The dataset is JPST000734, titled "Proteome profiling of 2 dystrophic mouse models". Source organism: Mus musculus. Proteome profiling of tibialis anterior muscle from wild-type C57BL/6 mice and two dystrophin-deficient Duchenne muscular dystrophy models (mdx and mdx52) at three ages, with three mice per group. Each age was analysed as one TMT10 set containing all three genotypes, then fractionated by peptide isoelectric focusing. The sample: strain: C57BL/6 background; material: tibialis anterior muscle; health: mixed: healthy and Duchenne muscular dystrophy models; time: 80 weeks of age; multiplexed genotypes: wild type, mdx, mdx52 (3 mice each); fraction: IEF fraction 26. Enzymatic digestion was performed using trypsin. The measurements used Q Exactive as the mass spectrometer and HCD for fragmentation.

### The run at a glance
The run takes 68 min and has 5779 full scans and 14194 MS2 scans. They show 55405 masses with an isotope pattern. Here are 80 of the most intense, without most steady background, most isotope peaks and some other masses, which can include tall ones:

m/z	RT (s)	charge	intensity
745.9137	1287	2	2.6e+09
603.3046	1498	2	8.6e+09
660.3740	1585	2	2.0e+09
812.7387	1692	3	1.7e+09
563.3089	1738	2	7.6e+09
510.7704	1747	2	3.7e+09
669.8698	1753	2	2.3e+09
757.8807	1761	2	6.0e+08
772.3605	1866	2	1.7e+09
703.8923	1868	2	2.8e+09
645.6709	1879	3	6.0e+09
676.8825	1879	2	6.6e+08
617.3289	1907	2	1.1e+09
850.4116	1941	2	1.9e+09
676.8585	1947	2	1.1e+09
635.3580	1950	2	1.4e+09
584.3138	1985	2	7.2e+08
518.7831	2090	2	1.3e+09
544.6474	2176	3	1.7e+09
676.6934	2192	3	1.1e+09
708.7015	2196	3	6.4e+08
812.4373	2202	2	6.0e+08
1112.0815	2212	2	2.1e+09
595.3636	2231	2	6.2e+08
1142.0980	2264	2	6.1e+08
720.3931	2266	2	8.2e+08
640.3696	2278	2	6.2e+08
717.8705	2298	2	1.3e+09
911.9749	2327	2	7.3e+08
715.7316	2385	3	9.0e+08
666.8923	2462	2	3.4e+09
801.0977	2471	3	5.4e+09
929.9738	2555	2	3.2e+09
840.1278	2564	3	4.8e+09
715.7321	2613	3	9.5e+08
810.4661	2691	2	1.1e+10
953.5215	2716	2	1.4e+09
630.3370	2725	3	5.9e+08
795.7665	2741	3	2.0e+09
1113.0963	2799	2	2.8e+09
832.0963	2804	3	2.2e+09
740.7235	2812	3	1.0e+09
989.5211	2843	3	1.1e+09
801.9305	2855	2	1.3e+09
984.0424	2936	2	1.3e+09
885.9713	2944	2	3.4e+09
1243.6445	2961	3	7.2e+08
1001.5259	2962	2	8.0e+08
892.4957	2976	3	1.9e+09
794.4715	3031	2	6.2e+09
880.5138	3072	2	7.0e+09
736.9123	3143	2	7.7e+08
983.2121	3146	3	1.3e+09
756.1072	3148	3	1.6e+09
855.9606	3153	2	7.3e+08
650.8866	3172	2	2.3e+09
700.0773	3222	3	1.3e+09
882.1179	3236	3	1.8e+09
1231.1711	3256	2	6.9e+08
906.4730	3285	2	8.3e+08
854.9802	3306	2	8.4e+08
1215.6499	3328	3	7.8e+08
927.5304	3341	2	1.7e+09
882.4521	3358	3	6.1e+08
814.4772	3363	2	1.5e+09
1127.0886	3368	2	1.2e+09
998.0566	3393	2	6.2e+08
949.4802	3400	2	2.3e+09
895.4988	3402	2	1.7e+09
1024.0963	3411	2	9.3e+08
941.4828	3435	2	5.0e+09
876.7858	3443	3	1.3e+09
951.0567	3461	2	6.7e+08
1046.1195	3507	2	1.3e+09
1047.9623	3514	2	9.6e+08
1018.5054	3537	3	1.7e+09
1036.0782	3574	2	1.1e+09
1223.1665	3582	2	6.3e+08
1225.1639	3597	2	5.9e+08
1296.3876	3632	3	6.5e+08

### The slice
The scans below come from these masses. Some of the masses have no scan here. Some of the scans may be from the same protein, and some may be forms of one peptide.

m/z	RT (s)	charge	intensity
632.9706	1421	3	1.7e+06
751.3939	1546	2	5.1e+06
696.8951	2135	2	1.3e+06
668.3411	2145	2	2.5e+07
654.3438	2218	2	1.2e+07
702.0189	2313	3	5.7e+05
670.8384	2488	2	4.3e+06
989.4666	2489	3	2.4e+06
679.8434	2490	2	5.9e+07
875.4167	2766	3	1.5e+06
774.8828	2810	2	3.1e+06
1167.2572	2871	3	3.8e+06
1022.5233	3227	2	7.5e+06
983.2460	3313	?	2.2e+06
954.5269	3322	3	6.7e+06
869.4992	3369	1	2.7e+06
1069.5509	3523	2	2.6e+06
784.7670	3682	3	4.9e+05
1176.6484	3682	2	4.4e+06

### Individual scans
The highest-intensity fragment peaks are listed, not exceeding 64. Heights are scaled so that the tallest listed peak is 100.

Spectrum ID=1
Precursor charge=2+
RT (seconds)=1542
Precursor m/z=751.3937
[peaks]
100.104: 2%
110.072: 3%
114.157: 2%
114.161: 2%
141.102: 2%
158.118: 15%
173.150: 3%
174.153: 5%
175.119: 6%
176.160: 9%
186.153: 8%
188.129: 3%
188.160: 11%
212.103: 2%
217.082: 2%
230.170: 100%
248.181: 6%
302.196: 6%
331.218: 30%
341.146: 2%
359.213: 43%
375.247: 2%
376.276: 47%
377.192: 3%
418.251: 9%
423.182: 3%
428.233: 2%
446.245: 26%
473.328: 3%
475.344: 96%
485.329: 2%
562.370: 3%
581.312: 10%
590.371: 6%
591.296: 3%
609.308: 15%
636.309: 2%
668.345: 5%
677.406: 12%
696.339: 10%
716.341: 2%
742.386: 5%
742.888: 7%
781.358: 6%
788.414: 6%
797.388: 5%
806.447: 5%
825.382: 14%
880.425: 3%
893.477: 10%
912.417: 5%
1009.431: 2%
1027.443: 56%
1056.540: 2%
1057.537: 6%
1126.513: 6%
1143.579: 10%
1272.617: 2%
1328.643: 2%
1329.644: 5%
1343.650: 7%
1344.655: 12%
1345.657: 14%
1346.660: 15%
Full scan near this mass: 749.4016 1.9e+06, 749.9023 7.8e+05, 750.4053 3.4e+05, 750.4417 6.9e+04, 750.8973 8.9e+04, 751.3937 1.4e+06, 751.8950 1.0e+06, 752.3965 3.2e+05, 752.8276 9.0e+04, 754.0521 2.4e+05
Candidates, best first:
1. [+229.1629]-ESYSESDVK[+229.1629] (secure)
Source protein: Obscurin (Obscn, A2AAJ9)
Matched peaks: y(1) 376.28, y(2) 475.34, y(3) 590.37, y(4) 677.41, y(5) 806.45, y(6) 893.48, y(7) 1056.54, y(8) 1143.58, b(1) 359.21, b(2) 446.25, b(3) 609.31, b(4) 696.34, b(5) 825.38, b(6) 912.42, b(7) 1027.44, b(8) 1126.51, b(2)-H2O 428.23, b(3)-H2O 591.30, b(7)-H2O 1009.43, a(1) 331.22, a(2) 418.25, a(3) 581.31, a(4) 668.35, a(5) 797.39, prec-H2O^2 742.39, internal SE 217.08, whole tag 230.17, prec-H2O^2 iso1 742.89

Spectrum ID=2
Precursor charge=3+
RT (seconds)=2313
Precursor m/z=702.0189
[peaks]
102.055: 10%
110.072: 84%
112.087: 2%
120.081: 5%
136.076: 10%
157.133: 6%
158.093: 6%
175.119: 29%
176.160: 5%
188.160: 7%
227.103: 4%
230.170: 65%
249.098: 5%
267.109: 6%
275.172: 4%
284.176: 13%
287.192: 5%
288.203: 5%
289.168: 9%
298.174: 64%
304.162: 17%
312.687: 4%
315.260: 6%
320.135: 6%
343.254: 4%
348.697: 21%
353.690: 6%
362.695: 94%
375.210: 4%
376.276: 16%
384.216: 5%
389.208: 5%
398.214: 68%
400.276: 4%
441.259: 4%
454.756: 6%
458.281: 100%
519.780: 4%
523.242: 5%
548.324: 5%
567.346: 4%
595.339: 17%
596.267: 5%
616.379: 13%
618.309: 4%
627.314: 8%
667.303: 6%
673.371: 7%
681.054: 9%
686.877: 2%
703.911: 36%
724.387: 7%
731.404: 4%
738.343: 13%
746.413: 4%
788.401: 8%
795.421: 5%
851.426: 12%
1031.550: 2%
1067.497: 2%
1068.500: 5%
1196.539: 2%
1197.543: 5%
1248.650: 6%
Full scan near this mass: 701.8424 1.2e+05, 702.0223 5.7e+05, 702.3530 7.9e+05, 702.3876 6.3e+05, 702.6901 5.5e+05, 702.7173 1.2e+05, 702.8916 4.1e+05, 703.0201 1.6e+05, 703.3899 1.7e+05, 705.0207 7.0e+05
Candidates, best first:
1. [+229.1629]-K[+100.0160]HEAIETDIAAYEER (probable)
Source protein: Spectrin beta chain, non-erythrocytic 1 (Sptbn1, Q62261)
Matched peaks: y(1) 175.12, y(2) 304.16, y(4) 596.27, y(5) 667.30, y(6) 738.34, y(7) 851.43, y(9) 1067.50, y(10) 1196.54, b(1) 458.28, b(2) 595.34, b(2)^2 298.17, b(3) 724.39, b(3)^2 362.70, b(4) 795.42, b(4)^2 398.21, b(5)^2 454.76, b(8)^2 627.31, y(1)-NH3 158.09, b(2)-H2O^2 289.17, b(3)-H2O^2 353.69, b(4)-H2O^2 389.21, b(8)-H2O^2 618.31, a(2) 567.35, internal HE-H2O 249.10, internal HE 267.11, immonium E 102.06, immonium H 110.07, immonium R-NH3 112.09, immonium Y 136.08, whole tag 230.17

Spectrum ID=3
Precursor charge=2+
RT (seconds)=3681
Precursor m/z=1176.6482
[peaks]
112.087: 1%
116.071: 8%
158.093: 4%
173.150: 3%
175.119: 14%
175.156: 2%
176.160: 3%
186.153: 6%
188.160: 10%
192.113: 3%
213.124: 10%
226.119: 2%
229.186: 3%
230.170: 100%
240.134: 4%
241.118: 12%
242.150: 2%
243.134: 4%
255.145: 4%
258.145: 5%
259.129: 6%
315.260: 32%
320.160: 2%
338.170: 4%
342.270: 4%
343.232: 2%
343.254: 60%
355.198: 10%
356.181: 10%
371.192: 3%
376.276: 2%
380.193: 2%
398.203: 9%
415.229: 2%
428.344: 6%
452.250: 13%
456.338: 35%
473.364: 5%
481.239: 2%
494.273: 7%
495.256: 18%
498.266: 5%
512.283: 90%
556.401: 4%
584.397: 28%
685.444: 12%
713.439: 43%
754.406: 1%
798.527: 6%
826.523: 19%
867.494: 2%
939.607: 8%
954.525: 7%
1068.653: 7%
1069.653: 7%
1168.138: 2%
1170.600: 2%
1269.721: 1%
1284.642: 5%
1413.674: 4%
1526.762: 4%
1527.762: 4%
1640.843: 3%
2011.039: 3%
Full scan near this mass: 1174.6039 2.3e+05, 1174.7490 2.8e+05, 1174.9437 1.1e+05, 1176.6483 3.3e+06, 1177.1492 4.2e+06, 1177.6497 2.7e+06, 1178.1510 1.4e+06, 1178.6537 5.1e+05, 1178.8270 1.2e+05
Candidates, best first:
1. [+229.1629]-LLQEILENSESLLEPPE[+14.0157]R (probable)
Source protein: Junctophilin-2 (Jph2, Q9ET78)
Matched peaks: y(1) 175.12, y(3) 415.23, y(4) 512.28, y(6) 754.41, y(7) 867.49, y(8) 954.53, y(10) 1170.60, y(11) 1284.64, y(12) 1413.67, y(13) 1526.76, b(1) 343.25, b(2) 456.34, b(3) 584.40, b(4) 713.44, b(5) 826.52, b(6) 939.61, b(7) 1068.65, b(9) 1269.72, y(1)-NH3 158.09, y(3)-NH3 398.20, y(4)-H2O 494.27, y(4)-NH3 495.26, a(1) 315.26, a(2) 428.34, a(3) 556.40, a(4) 685.44, a(5) 798.53, prec-NH3^2 1168.14, internal PE[+14.0157]-CO 213.12, internal PE[+14.0157] 241.12, internal LQ 242.15, internal EI 243.13, internal PPE[+14.0157]-H2O 320.16, internal PPE[+14.0157] 338.17, internal LQE 371.19, immonium R-NH3 112.09, whole tag 230.17, b(7) iso1 1069.65, y(13) iso1 1527.76

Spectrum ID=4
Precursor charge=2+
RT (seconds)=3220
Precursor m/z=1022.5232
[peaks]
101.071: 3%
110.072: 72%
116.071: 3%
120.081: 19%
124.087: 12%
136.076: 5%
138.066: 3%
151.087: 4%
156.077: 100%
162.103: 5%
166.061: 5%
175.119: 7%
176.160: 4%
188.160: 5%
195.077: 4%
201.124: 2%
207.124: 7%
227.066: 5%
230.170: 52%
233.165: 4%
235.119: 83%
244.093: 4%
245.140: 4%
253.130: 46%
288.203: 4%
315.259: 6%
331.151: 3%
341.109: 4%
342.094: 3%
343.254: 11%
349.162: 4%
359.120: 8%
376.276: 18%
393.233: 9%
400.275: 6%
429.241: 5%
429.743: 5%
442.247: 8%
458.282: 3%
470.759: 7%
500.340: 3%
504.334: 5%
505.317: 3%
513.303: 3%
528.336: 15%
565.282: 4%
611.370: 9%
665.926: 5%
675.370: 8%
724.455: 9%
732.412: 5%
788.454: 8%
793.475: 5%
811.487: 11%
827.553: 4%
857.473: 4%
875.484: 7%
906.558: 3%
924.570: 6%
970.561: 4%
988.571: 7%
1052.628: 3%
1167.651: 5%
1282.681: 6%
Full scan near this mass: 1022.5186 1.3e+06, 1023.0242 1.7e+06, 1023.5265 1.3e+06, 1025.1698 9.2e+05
Candidates, best first:
1. [+229.1629]-LGQM[+15.9949]LSIQDDAFINPH (secure)
Source protein: Atypical kinase COQ8A, mitochondrial (Coq8a, Q60936)
Matched peaks: y(1) 156.08, y(2) 253.13, b(1) 343.25, b(2) 400.28, b(3) 528.34, b(4) 675.37, b(5) 788.45, b(6) 875.48, b(7) 988.57, y(1)-H2O 138.07, y(2)-H2O 235.12, y(3)-H2O 349.16, b(4)-CH4SO 611.37, b(5)-CH4SO 724.46, b(6)-CH4SO 811.49, b(6)-H2O 857.47, b(7)-CH4SO 924.57, b(7)-H2O 970.56, b(8)-CH4SO 1052.63, b(9)-CH4SO 1167.65, b(10)-CH4SO 1282.68, a(1) 315.26, a(3) 500.34, internal LS 201.12, internal QD 244.09, internal QDD 359.12, immonium Q 101.07, immonium H 110.07, immonium F 120.08, whole tag 230.17

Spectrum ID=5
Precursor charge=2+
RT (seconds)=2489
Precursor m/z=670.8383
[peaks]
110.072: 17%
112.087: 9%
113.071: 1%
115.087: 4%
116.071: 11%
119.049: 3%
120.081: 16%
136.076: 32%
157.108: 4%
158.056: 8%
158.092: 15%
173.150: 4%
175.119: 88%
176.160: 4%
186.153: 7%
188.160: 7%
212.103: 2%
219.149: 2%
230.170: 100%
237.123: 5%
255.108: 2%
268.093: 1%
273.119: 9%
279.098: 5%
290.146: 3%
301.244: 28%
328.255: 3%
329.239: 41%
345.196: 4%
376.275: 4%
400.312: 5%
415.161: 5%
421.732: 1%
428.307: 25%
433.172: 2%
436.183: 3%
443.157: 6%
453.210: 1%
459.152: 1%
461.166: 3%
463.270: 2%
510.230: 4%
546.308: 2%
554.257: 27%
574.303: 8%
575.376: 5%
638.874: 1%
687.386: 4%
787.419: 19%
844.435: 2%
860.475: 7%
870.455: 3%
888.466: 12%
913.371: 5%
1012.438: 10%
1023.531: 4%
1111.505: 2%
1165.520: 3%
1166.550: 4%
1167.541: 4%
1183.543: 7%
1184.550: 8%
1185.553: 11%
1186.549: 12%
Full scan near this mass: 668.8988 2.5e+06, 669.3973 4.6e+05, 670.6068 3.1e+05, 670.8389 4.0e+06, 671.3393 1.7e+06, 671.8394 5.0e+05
Candidates, best first:
1. [+229.1629]-VVFD[-18.0106]DTYDR (uncertain)
2. [+229.1629]-VVFDD[-18.0106]TYDR (uncertain)
The peaks do not settle the modification site.
Source protein: Carbonic anhydrase 3 (Ca3, P16015)
Matched peaks for the first candidate: y(1) 175.12, y(2) 290.15, y(3) 453.21, y(4) 554.26, y(7) 913.37, y(8) 1012.44, b(1) 329.24, b(2) 428.31, b(3) 575.38, b(5) 787.42, b(6) 888.47, b(8) 1166.55, y(1)-H2O 157.11, y(1)-NH3 158.09, y(2)-NH3 273.12, y(3)-NH3 436.18, b(6)-H2O 870.46, a(1) 301.24, a(2) 400.31, a(6) 860.48, internal YD 279.10, internal FD[-18.0106]DT 461.17, immonium R-NH3 112.09, immonium F 120.08, immonium Y 136.08, whole tag 230.17

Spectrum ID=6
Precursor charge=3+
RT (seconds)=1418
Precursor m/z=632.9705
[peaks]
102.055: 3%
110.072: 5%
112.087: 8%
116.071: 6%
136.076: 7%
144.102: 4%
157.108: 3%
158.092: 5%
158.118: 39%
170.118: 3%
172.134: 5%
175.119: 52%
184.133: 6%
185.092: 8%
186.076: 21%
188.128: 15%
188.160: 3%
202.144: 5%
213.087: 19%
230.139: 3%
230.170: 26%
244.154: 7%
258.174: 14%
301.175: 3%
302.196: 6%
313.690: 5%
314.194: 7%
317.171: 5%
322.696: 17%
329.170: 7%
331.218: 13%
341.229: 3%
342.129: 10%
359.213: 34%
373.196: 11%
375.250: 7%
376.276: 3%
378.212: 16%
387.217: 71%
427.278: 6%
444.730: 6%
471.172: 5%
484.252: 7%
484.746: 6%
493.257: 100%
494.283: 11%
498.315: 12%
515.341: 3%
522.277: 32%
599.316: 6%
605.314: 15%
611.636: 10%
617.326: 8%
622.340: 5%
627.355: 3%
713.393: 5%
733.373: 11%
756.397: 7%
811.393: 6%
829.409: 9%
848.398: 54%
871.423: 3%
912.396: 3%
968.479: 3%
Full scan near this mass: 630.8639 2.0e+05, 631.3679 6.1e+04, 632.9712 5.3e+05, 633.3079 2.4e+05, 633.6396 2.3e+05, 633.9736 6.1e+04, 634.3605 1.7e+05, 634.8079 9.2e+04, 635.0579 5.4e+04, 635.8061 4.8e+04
Candidates, best first:
1. [+229.1629]-EYM[+15.9949]QDPDEEALRR (secure)
Source protein: LIM domain-binding protein 3 (Ldb3, Q9JKS4)
Matched peaks: y(1) 175.12, y(2) 331.22, y(4) 515.34, y(4)^2 258.17, y(5)^2 322.70, y(6)^2 387.22, y(7)^2 444.73, y(8)^2 493.26, b(1) 359.21, b(2) 522.28, b(5) 912.40, y(1)-H2O 157.11, y(1)-NH3 158.09, y(2)-NH3 314.19, y(3)-NH3 427.28, y(4)-NH3 498.32, y(5)-NH3 627.36, y(5)-H2O^2 313.69, y(6)-NH3 756.40, y(6)-H2O^2 378.21, y(7)-NH3 871.42, y(8)-NH3 968.48, y(8)-H2O^2 484.25, y(8)-NH3^2 484.75, b(3)-CH4SO 605.31, b(4)-CH4SO 733.37, b(5)-CH4SO 848.40, a(2) 494.28, prec-CH4SO^3 611.64, internal DP-CO 185.09, internal DP 213.09, internal ALR 341.23, internal PDE 342.13, internal PDEE 471.17, immonium E 102.06, immonium R-NH3 112.09, immonium Y 136.08, whole tag 230.17

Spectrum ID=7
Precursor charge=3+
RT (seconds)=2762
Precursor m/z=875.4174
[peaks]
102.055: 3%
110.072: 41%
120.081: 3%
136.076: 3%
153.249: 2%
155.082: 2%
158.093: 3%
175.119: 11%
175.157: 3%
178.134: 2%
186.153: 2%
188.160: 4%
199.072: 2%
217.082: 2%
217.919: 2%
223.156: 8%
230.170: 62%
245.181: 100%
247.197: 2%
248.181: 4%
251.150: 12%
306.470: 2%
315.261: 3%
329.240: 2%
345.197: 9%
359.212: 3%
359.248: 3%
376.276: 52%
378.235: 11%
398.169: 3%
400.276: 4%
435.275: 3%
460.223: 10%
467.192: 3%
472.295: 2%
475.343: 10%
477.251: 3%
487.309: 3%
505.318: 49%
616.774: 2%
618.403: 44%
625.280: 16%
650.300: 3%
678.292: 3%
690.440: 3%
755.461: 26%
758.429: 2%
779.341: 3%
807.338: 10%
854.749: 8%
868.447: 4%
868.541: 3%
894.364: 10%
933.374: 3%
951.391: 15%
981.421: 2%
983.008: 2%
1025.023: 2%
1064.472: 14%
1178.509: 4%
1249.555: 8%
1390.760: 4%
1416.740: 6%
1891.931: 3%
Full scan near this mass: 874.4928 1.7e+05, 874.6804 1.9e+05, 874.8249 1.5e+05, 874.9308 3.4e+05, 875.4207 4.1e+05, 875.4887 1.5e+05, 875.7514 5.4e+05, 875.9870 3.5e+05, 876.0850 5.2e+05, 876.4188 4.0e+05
Candidates, best first:
1. [+229.1629]-DDW[+31.9898]ESGLNAM[+15.9949]EC[+57.0215]ALHLEK[+229.1629] (probable)
Source protein: Ferritin heavy chain (Fth1, P09528)
Matched peaks: y(1) 376.28, y(2) 505.32, y(3) 618.40, y(4) 755.46, y(4)^2 378.24, y(5) 868.54, b(1) 345.20, b(2) 460.22, b(3) 678.29, b(4) 807.34, b(5) 894.36, b(6) 951.39, b(7) 1064.47, b(8) 1178.51, b(9) 1249.56, y(1)-NH3 359.25, y(2)-H2O 487.31, b(6)-H2O 933.37, a(3) 650.30, a(4) 779.34, internal ES-H2O 199.07, internal ES 217.08, internal LH-CO 223.16, internal LH 251.15, immonium E 102.06, immonium H 110.07, whole tag 230.17

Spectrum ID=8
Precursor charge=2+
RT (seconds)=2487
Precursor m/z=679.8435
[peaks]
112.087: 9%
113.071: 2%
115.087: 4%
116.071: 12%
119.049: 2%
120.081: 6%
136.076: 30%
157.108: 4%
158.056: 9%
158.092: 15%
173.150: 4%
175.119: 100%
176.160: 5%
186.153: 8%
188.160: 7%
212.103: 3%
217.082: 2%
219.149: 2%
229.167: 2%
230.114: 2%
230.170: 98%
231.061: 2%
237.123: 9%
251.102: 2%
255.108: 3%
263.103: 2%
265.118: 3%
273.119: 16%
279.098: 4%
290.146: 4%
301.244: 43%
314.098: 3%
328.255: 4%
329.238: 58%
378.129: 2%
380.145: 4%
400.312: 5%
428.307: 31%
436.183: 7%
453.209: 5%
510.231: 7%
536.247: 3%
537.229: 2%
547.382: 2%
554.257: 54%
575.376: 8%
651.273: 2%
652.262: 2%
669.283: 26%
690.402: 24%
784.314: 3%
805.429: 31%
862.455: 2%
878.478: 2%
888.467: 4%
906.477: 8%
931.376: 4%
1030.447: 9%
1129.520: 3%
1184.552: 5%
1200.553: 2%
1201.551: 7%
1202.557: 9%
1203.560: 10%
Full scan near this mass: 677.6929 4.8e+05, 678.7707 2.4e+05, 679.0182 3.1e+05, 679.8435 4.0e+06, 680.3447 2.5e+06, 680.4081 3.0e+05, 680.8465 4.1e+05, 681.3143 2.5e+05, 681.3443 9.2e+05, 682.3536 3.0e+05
Candidates, best first:
1. [+229.1629]-VVFDDTYDR (secure)
Source protein: Carbonic anhydrase 3 (Ca3, P16015)
Matched peaks: y(1) 175.12, y(2) 290.15, y(3) 453.21, y(4) 554.26, y(5) 669.28, y(6) 784.31, y(7) 931.38, y(8) 1030.45, b(1) 329.24, b(2) 428.31, b(3) 575.38, b(4) 690.40, b(5) 805.43, b(6) 906.48, y(1)-H2O 157.11, y(1)-NH3 158.09, y(2)-NH3 273.12, y(3)-NH3 436.18, y(4)-H2O 536.25, y(4)-NH3 537.23, y(5)-H2O 651.27, y(5)-NH3 652.26, b(6)-H2O 888.47, a(1) 301.24, a(2) 400.31, a(3) 547.38, a(6) 878.48, internal DT 217.08, internal DD 231.06, internal TY-CO 237.12, internal YD-CO 251.10, internal FD 263.10, internal TY 265.12, internal YD 279.10, internal FDD 378.13, internal DTY 380.15, immonium R-NH3 112.09, immonium F 120.08, immonium Y 136.08, whole tag 230.17

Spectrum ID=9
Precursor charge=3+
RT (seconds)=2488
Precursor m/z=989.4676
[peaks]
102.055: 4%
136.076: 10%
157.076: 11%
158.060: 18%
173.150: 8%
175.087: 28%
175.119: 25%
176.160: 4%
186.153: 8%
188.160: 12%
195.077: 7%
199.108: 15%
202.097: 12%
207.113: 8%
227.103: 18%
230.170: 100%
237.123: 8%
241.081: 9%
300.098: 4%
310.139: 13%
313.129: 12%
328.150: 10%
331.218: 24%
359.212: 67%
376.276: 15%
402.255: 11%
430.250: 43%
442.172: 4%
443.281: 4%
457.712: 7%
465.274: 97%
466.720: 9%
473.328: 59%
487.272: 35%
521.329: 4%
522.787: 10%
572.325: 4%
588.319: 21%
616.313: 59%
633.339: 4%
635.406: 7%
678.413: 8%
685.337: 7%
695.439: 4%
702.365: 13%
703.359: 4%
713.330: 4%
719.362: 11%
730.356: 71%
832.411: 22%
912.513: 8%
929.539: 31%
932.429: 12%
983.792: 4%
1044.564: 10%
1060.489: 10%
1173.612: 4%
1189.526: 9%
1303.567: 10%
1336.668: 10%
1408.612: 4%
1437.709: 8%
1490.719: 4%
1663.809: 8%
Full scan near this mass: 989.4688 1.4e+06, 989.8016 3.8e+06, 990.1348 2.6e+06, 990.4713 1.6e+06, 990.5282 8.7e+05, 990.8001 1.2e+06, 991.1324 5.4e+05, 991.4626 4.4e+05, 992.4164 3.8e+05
Candidates, best first:
1. [+229.1629]-EAGENW[+15.9949]QENPETYEDSFYK[+229.1629]R (probable)
Source protein: Voltage-dependent calcium channel subunit alpha-2/delta-1 (Cacna2d1, O08532)
Matched peaks: y(1) 175.12, y(3) 695.44, y(5) 929.54, y(5)^2 465.27, y(6) 1044.56, y(6)^2 522.79, y(7) 1173.61, y(8) 1336.67, y(9) 1437.71, y(9)^2 719.36, y(11) 1663.81, y(11)^2 832.41, b(1) 359.21, b(2) 430.25, b(3) 487.27, b(4) 616.31, b(5) 730.36, b(6) 932.43, b(7) 1060.49, b(8) 1189.53, b(9) 1303.57, y(3)-NH3 678.41, y(5)-NH3 912.51, b(5)-NH3 713.33, a(1) 331.22, a(2) 402.26, a(4) 588.32, a(5) 702.37, prec-NH3^3 983.79, internal PE-CO 199.11, internal PE 227.10, internal PET-H2O 310.14, internal PET 328.15, internal YK[+229.1629] 521.33, immonium E 102.06, immonium Y 136.08, whole tag 230.17

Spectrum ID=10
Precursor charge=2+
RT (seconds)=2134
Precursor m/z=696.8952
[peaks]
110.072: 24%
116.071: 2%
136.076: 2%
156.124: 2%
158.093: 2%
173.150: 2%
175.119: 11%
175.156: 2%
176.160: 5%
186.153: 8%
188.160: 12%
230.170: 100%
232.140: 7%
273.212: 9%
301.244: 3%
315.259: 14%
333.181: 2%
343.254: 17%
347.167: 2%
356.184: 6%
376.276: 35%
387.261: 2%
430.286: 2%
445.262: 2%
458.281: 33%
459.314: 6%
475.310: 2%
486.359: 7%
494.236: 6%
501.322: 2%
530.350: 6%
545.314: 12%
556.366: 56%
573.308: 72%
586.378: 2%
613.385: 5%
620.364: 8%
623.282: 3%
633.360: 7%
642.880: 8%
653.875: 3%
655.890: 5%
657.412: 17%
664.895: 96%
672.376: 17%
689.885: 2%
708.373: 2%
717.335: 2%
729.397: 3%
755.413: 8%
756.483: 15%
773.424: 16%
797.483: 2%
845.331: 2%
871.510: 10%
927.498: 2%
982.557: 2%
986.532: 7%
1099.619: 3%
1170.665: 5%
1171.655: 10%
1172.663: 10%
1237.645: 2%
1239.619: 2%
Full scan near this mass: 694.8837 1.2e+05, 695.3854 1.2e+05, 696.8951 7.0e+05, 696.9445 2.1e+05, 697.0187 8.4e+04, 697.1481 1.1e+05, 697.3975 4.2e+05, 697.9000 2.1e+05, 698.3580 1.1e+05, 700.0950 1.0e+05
Candidates, best first:
1. [+229.1629]-IDDVTPM[+15.9949]K[+229.1629] (secure)
Source protein: Kinase suppressor of Ras 1 (Ksr1, Q61097)
Matched peaks: y(1) 376.28, y(3) 620.36, b(1) 343.25, b(2) 458.28, b(3) 573.31, b(4) 672.38, b(5) 773.42, y(2)-CH4SO 459.31, y(3)-CH4SO 556.37, y(4)-CH4SO 657.41, y(5)-CH4SO 756.48, y(6)-CH4SO 871.51, y(7)-CH4SO 986.53, b(5)-H2O 755.41, a(1) 315.26, a(2) 430.29, a(3) 545.31, prec-CH4SO^2 664.90, whole tag 230.17

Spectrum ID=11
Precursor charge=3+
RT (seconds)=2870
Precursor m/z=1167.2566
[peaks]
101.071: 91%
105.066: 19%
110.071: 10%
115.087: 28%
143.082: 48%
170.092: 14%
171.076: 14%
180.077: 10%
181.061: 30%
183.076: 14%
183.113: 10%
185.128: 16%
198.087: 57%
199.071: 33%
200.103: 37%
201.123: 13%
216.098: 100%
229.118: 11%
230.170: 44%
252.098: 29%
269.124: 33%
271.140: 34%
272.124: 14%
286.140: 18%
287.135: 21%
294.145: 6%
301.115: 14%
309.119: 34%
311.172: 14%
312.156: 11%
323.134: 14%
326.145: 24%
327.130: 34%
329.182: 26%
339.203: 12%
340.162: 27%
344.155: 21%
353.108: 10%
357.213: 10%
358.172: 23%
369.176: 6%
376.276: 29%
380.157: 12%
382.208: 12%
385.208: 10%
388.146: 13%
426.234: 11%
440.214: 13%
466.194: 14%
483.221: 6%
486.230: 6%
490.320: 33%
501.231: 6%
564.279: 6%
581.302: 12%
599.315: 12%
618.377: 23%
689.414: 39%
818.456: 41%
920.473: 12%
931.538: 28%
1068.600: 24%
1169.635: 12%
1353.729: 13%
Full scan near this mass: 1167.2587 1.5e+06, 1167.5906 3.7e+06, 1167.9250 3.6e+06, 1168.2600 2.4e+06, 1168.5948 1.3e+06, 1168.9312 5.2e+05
Candidates, best first:
1. AAQSQLSQGDLVVAIDGVNTDTM[+15.9949]THLEAQNK[+229.1629] (probable)
Source protein: LIM domain-binding protein 3 (Ldb3, Q9JKS4)
Matched peaks: y(1) 376.28, y(2) 490.32, y(3) 618.38, y(4) 689.41, y(5) 818.46, y(6) 931.54, y(7) 1068.60, b(2) 143.08, b(3) 271.14, b(4) 358.17, b(5) 486.23, b(6) 599.32, y(10)-CH4SO 1353.73, b(4)-H2O 340.16, b(6)-H2O 581.30, a(2) 115.09, internal AQS-H2O 269.12, internal DGV 272.12, internal GDL 286.14, internal AQS 287.14, internal QGD 301.12, internal SQL-H2O 311.17, internal QSQ-H2O 326.15, internal SQL 329.18, internal QSQ 344.16, internal GDLV 385.21, internal SQGD 388.15, immonium Q 101.07, immonium H 110.07, whole tag 230.17

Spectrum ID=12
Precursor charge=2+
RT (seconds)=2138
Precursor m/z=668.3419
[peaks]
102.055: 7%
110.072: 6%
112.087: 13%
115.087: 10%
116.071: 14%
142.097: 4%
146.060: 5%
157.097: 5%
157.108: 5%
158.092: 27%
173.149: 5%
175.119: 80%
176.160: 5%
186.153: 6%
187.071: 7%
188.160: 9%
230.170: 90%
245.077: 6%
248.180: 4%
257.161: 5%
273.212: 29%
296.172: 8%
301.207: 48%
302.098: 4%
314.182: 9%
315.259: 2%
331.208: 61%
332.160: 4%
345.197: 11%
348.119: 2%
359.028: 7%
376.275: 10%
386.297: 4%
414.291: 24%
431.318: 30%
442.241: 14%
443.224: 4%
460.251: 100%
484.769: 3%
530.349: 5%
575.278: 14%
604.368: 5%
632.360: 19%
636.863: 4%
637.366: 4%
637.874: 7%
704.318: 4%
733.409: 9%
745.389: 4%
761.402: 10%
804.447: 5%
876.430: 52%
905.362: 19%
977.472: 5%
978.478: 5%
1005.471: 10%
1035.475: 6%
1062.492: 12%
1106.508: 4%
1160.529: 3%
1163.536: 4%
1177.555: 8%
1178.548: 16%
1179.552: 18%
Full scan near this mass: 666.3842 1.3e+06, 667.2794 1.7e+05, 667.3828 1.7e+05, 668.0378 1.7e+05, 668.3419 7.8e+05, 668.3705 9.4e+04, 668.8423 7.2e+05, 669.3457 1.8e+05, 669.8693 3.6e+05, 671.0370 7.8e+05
Candidates, best first:
1. [+229.1629]-ALW[+31.9898]EDEGVR (probable)
Source protein: Guanine nucleotide-binding protein G(s) subunit alpha isoforms XLas (Gnas, Q6R0H7)
Matched peaks: y(1) 175.12, y(3) 331.21, y(4) 460.25, y(5) 575.28, y(6) 704.32, y(8) 1035.48, b(1) 301.21, b(2) 414.29, b(3) 632.36, b(4) 761.40, b(5) 876.43, b(6) 1005.47, b(7) 1062.49, y(1)-H2O 157.11, y(1)-NH3 158.09, y(2)-NH3 257.16, y(3)-NH3 314.18, y(4)-H2O 442.24, y(4)-NH3 443.22, y(7)-NH3 905.36, a(1) 273.21, a(2) 386.30, a(3) 604.37, a(4) 733.41, a(6) 977.47, internal GV 157.10, internal EG 187.07, internal ED 245.08, internal DEG 302.10, internal LW[+31.9898] 332.16, internal W[+31.9898]E 348.12, immonium E 102.06, immonium R-NH3 112.09, whole tag 230.17, a(6) iso1 978.48

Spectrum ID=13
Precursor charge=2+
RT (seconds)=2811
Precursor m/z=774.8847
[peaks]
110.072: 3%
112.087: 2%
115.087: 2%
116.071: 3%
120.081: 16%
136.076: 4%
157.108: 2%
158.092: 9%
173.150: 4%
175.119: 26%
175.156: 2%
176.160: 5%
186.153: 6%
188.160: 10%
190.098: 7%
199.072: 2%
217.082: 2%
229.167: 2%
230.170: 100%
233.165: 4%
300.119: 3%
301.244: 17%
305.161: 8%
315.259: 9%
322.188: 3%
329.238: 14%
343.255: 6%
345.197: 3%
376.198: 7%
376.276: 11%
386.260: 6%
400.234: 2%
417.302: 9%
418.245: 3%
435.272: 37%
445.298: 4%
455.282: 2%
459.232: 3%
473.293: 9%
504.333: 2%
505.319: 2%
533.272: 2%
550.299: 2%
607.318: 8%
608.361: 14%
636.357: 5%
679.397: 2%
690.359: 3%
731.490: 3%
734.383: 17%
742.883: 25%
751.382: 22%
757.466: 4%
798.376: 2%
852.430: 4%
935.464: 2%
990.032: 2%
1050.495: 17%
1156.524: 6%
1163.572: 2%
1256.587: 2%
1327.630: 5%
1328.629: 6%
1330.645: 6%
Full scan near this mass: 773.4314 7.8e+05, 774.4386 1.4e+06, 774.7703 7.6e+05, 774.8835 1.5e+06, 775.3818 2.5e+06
Candidates, best first:
1. [+229.1629]-VGSYDTM[+15.9949]DLFR (secure)
Source protein: Superkiller complex protein 3 (Skic3, F8VPK0)
Matched peaks: y(1) 175.12, y(2) 322.19, y(3) 435.27, y(4) 550.30, y(6) 798.38, b(1) 329.24, b(2) 386.26, b(3) 473.29, b(4) 636.36, b(5) 751.38, b(6) 852.43, y(1)-H2O 157.11, y(1)-NH3 158.09, y(2)-NH3 305.16, y(3)-NH3 418.25, y(4)-NH3 533.27, y(6)-CH4SO 734.38, y(10)-CH4SO 1156.52, b(3)-H2O 455.28, b(7)-CH4SO 935.46, b(8)-CH4SO 1050.50, b(9)-CH4SO 1163.57, a(1) 301.24, a(3) 445.30, a(4) 608.36, prec-CH4SO^2 742.88, immonium R-NH3 112.09, immonium F 120.08, immonium Y 136.08, whole tag 230.17

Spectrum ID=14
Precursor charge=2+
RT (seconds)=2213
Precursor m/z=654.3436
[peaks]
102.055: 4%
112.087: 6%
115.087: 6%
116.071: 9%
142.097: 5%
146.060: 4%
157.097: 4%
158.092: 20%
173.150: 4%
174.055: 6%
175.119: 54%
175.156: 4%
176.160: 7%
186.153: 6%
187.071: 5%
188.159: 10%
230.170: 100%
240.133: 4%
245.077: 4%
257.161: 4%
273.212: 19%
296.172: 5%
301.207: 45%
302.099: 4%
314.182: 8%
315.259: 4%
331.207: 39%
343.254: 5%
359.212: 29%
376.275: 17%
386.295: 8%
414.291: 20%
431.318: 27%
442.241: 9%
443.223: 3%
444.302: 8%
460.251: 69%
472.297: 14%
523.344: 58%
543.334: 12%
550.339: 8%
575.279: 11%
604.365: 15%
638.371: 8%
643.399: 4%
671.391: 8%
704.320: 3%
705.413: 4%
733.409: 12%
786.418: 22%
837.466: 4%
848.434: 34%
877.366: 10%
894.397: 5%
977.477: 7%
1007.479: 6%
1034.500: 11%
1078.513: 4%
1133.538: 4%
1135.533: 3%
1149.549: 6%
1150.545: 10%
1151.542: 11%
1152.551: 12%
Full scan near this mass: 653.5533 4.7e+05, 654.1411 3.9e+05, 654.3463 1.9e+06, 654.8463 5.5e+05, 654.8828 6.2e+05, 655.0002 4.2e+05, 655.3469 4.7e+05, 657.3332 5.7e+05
Compared with scan 12, the neutral mass is about 28.00 Da lighter. Recurring here: that scan's b(1), b(2), y(1), y(3), y(4), y(5) and y(6). Moved by the same mass: scan 12's b(3) to 604.37, b(4) to 733.41, b(5) to 848.43, b(6) to 977.48, b(7) to 1034.50.
Candidates, best first:
1. [+229.1629]-ALW[+3.9949]EDEGVR (probable)
Source protein: Guanine nucleotide-binding protein G(s) subunit alpha isoforms XLas (Gnas, Q6R0H7)
Matched peaks: y(1) 175.12, y(3) 331.21, y(4) 460.25, y(5) 575.28, y(6) 704.32, y(7) 894.40, y(8) 1007.48, b(1) 301.21, b(2) 414.29, b(3) 604.37, b(4) 733.41, b(5) 848.43, b(6) 977.48, b(7) 1034.50, y(1)-NH3 158.09, y(2)-NH3 257.16, y(3)-NH3 314.18, y(4)-H2O 442.24, y(4)-NH3 443.22, y(7)-NH3 877.37, a(1) 273.21, a(2) 386.30, a(4) 705.41, internal GV 157.10, internal EG 187.07, internal ED 245.08, internal DEG 302.10, immonium E 102.06, immonium R-NH3 112.09, whole tag 230.17

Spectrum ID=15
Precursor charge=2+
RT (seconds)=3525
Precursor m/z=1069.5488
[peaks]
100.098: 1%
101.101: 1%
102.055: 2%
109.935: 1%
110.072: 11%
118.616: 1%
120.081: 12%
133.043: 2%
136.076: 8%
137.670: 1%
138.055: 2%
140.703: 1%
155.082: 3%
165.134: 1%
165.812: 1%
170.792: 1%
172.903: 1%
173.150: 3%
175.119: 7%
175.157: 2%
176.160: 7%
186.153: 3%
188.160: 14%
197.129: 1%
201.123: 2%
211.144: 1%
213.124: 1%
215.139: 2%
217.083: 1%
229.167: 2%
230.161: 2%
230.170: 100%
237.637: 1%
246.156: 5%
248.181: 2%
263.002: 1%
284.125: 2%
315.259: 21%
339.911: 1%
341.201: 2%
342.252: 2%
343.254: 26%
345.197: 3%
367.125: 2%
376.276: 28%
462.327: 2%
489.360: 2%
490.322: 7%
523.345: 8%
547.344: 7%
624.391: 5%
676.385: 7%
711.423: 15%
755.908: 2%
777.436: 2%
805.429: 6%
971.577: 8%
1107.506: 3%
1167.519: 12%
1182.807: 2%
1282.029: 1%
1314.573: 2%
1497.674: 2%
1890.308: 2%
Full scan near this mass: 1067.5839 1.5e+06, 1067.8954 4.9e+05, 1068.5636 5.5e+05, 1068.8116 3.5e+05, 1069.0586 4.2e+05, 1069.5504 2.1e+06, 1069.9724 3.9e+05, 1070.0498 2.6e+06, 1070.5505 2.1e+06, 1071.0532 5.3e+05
Candidates, best first:
1. [+229.1629]-LFGEESC[+57.0215]DFLSTFK[+229.1629] (secure)
Source protein: Serpin B8 (Serpinb8, O08800)
Matched peaks: y(1) 376.28, y(2) 523.35, y(3) 624.39, y(4) 711.42, y(6) 971.58, b(1) 343.25, b(2) 490.32, b(3) 547.34, b(4) 676.39, b(5) 805.43, b(8) 1167.52, a(1) 315.26, a(2) 462.33, a(5) 777.44, internal LS 201.12, internal ES 217.08, immonium E 102.06, immonium F 120.08, immonium C(cam) 133.04, whole tag 230.17

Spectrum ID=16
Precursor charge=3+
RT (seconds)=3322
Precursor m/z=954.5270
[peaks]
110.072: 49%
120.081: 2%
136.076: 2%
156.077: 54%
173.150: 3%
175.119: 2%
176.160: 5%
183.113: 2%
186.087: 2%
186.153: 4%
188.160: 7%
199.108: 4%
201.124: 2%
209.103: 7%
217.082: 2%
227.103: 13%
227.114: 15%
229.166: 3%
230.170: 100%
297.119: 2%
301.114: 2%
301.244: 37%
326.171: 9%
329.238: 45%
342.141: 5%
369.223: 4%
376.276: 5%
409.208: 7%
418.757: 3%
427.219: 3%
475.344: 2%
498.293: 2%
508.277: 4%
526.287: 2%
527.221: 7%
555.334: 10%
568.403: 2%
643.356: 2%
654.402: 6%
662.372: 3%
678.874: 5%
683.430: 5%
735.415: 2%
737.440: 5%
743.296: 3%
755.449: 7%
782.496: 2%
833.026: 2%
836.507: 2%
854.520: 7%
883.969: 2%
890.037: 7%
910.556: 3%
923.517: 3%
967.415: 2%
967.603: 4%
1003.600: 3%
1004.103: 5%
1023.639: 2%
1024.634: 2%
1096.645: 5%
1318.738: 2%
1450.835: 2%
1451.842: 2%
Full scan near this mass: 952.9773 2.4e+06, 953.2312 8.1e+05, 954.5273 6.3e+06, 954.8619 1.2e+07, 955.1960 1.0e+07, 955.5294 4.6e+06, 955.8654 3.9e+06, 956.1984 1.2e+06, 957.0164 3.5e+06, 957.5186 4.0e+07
Candidates, best first:
1. [+229.1629]-VPEVTVLEPLK[+229.1629]DVQLSEGQDAH (secure)
Source protein: Obscurin (Obscn, A2AAJ9)
Matched peaks: y(1) 156.08, y(2) 227.11, y(3) 342.14, y(5) 527.22, y(7) 743.30, b(1) 329.24, b(3) 555.33, b(4) 654.40, b(5) 755.45, b(6) 854.52, b(7) 967.60, b(8) 1096.65, b(12)^2 890.04, b(14)^2 1003.60, y(2)-H2O 209.10, y(9)-NH3 967.42, b(5)-H2O 737.44, b(6)-H2O 836.51, a(1) 301.24, internal VT-H2O 183.11, internal GQ 186.09, internal PE-CO 199.11, internal VT 201.12, internal SE 217.08, internal PE 227.10, internal GQD 301.11, internal PEV 326.17, internal PEVT 427.22, internal PEVTV 526.29, internal PLK[+229.1629] 568.40, internal PLK[+229.1629]D 683.43, internal PLK[+229.1629]DV 782.50, internal PLK[+229.1629]DVQ 910.56, immonium H 110.07, whole tag 230.17, b(14)^2 iso1 1004.10

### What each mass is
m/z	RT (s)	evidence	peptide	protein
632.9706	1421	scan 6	[+229.1629]-EYM[+15.9949]QDPDEEALRR	Ldb3
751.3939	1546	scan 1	[+229.1629]-ESYSESDVK[+229.1629]	Obscn
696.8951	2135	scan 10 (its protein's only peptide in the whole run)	[+229.1629]-IDDVTPM[+15.9949]K[+229.1629]	Ksr1 (rests on one peptide)
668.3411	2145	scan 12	[+229.1629]-ALW[+31.9898]EDEGVR	Gnas
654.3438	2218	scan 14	[+229.1629]-ALW[+3.9949]EDEGVR	Gnas
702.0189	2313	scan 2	[+229.1629]-K[+100.0160]HEAIETDIAAYEER	Sptbn1
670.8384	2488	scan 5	[+229.1629]-VVFD[-18.0106]DTYDR (site uncertain)	Ca3
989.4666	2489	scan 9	[+229.1629]-EAGENW[+15.9949]QENPETYEDSFYK[+229.1629]R	Cacna2d1
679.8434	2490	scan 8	[+229.1629]-VVFDDTYDR	Ca3
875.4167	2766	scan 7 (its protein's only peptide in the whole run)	[+229.1629]-DDW[+31.9898]ESGLNAM[+15.9949]EC[+57.0215]ALHLEK[+229.1629]	Fth1 (rests on one peptide)
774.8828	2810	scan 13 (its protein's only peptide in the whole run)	[+229.1629]-VGSYDTM[+15.9949]DLFR	Skic3 (rests on one peptide)
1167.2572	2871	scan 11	AAQSQLSQGDLVVAIDGVNTDTM[+15.9949]THLEAQNK[+229.1629]	Ldb3
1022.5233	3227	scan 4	[+229.1629]-LGQM[+15.9949]LSIQDDAFINPH	Coq8a
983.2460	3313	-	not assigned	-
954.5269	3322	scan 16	[+229.1629]-VPEVTVLEPLK[+229.1629]DVQLSEGQDAH	Obscn
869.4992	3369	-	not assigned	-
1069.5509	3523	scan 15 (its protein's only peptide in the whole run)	[+229.1629]-LFGEESC[+57.0215]DFLSTFK[+229.1629]	Serpinb8 (rests on one peptide)
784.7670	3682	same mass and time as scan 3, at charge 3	[+229.1629]-LLQEILENSESLLEPPE[+14.0157]R	Jph2
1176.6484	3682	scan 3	[+229.1629]-LLQEILENSESLLEPPE[+14.0157]R	Jph2

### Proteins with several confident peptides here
- Scans 1 and 16: 2 peptides of Obscurin (Obscn, A2AAJ9). These scans cover residues 5193-5214 and 8679-8687 of its 8886 residues.
- Scans 6 and 11: 2 peptides of LIM domain-binding protein 3 (Ldb3, Q9JKS4). These scans cover residues 38-68 and 282-294 of its 723 residues.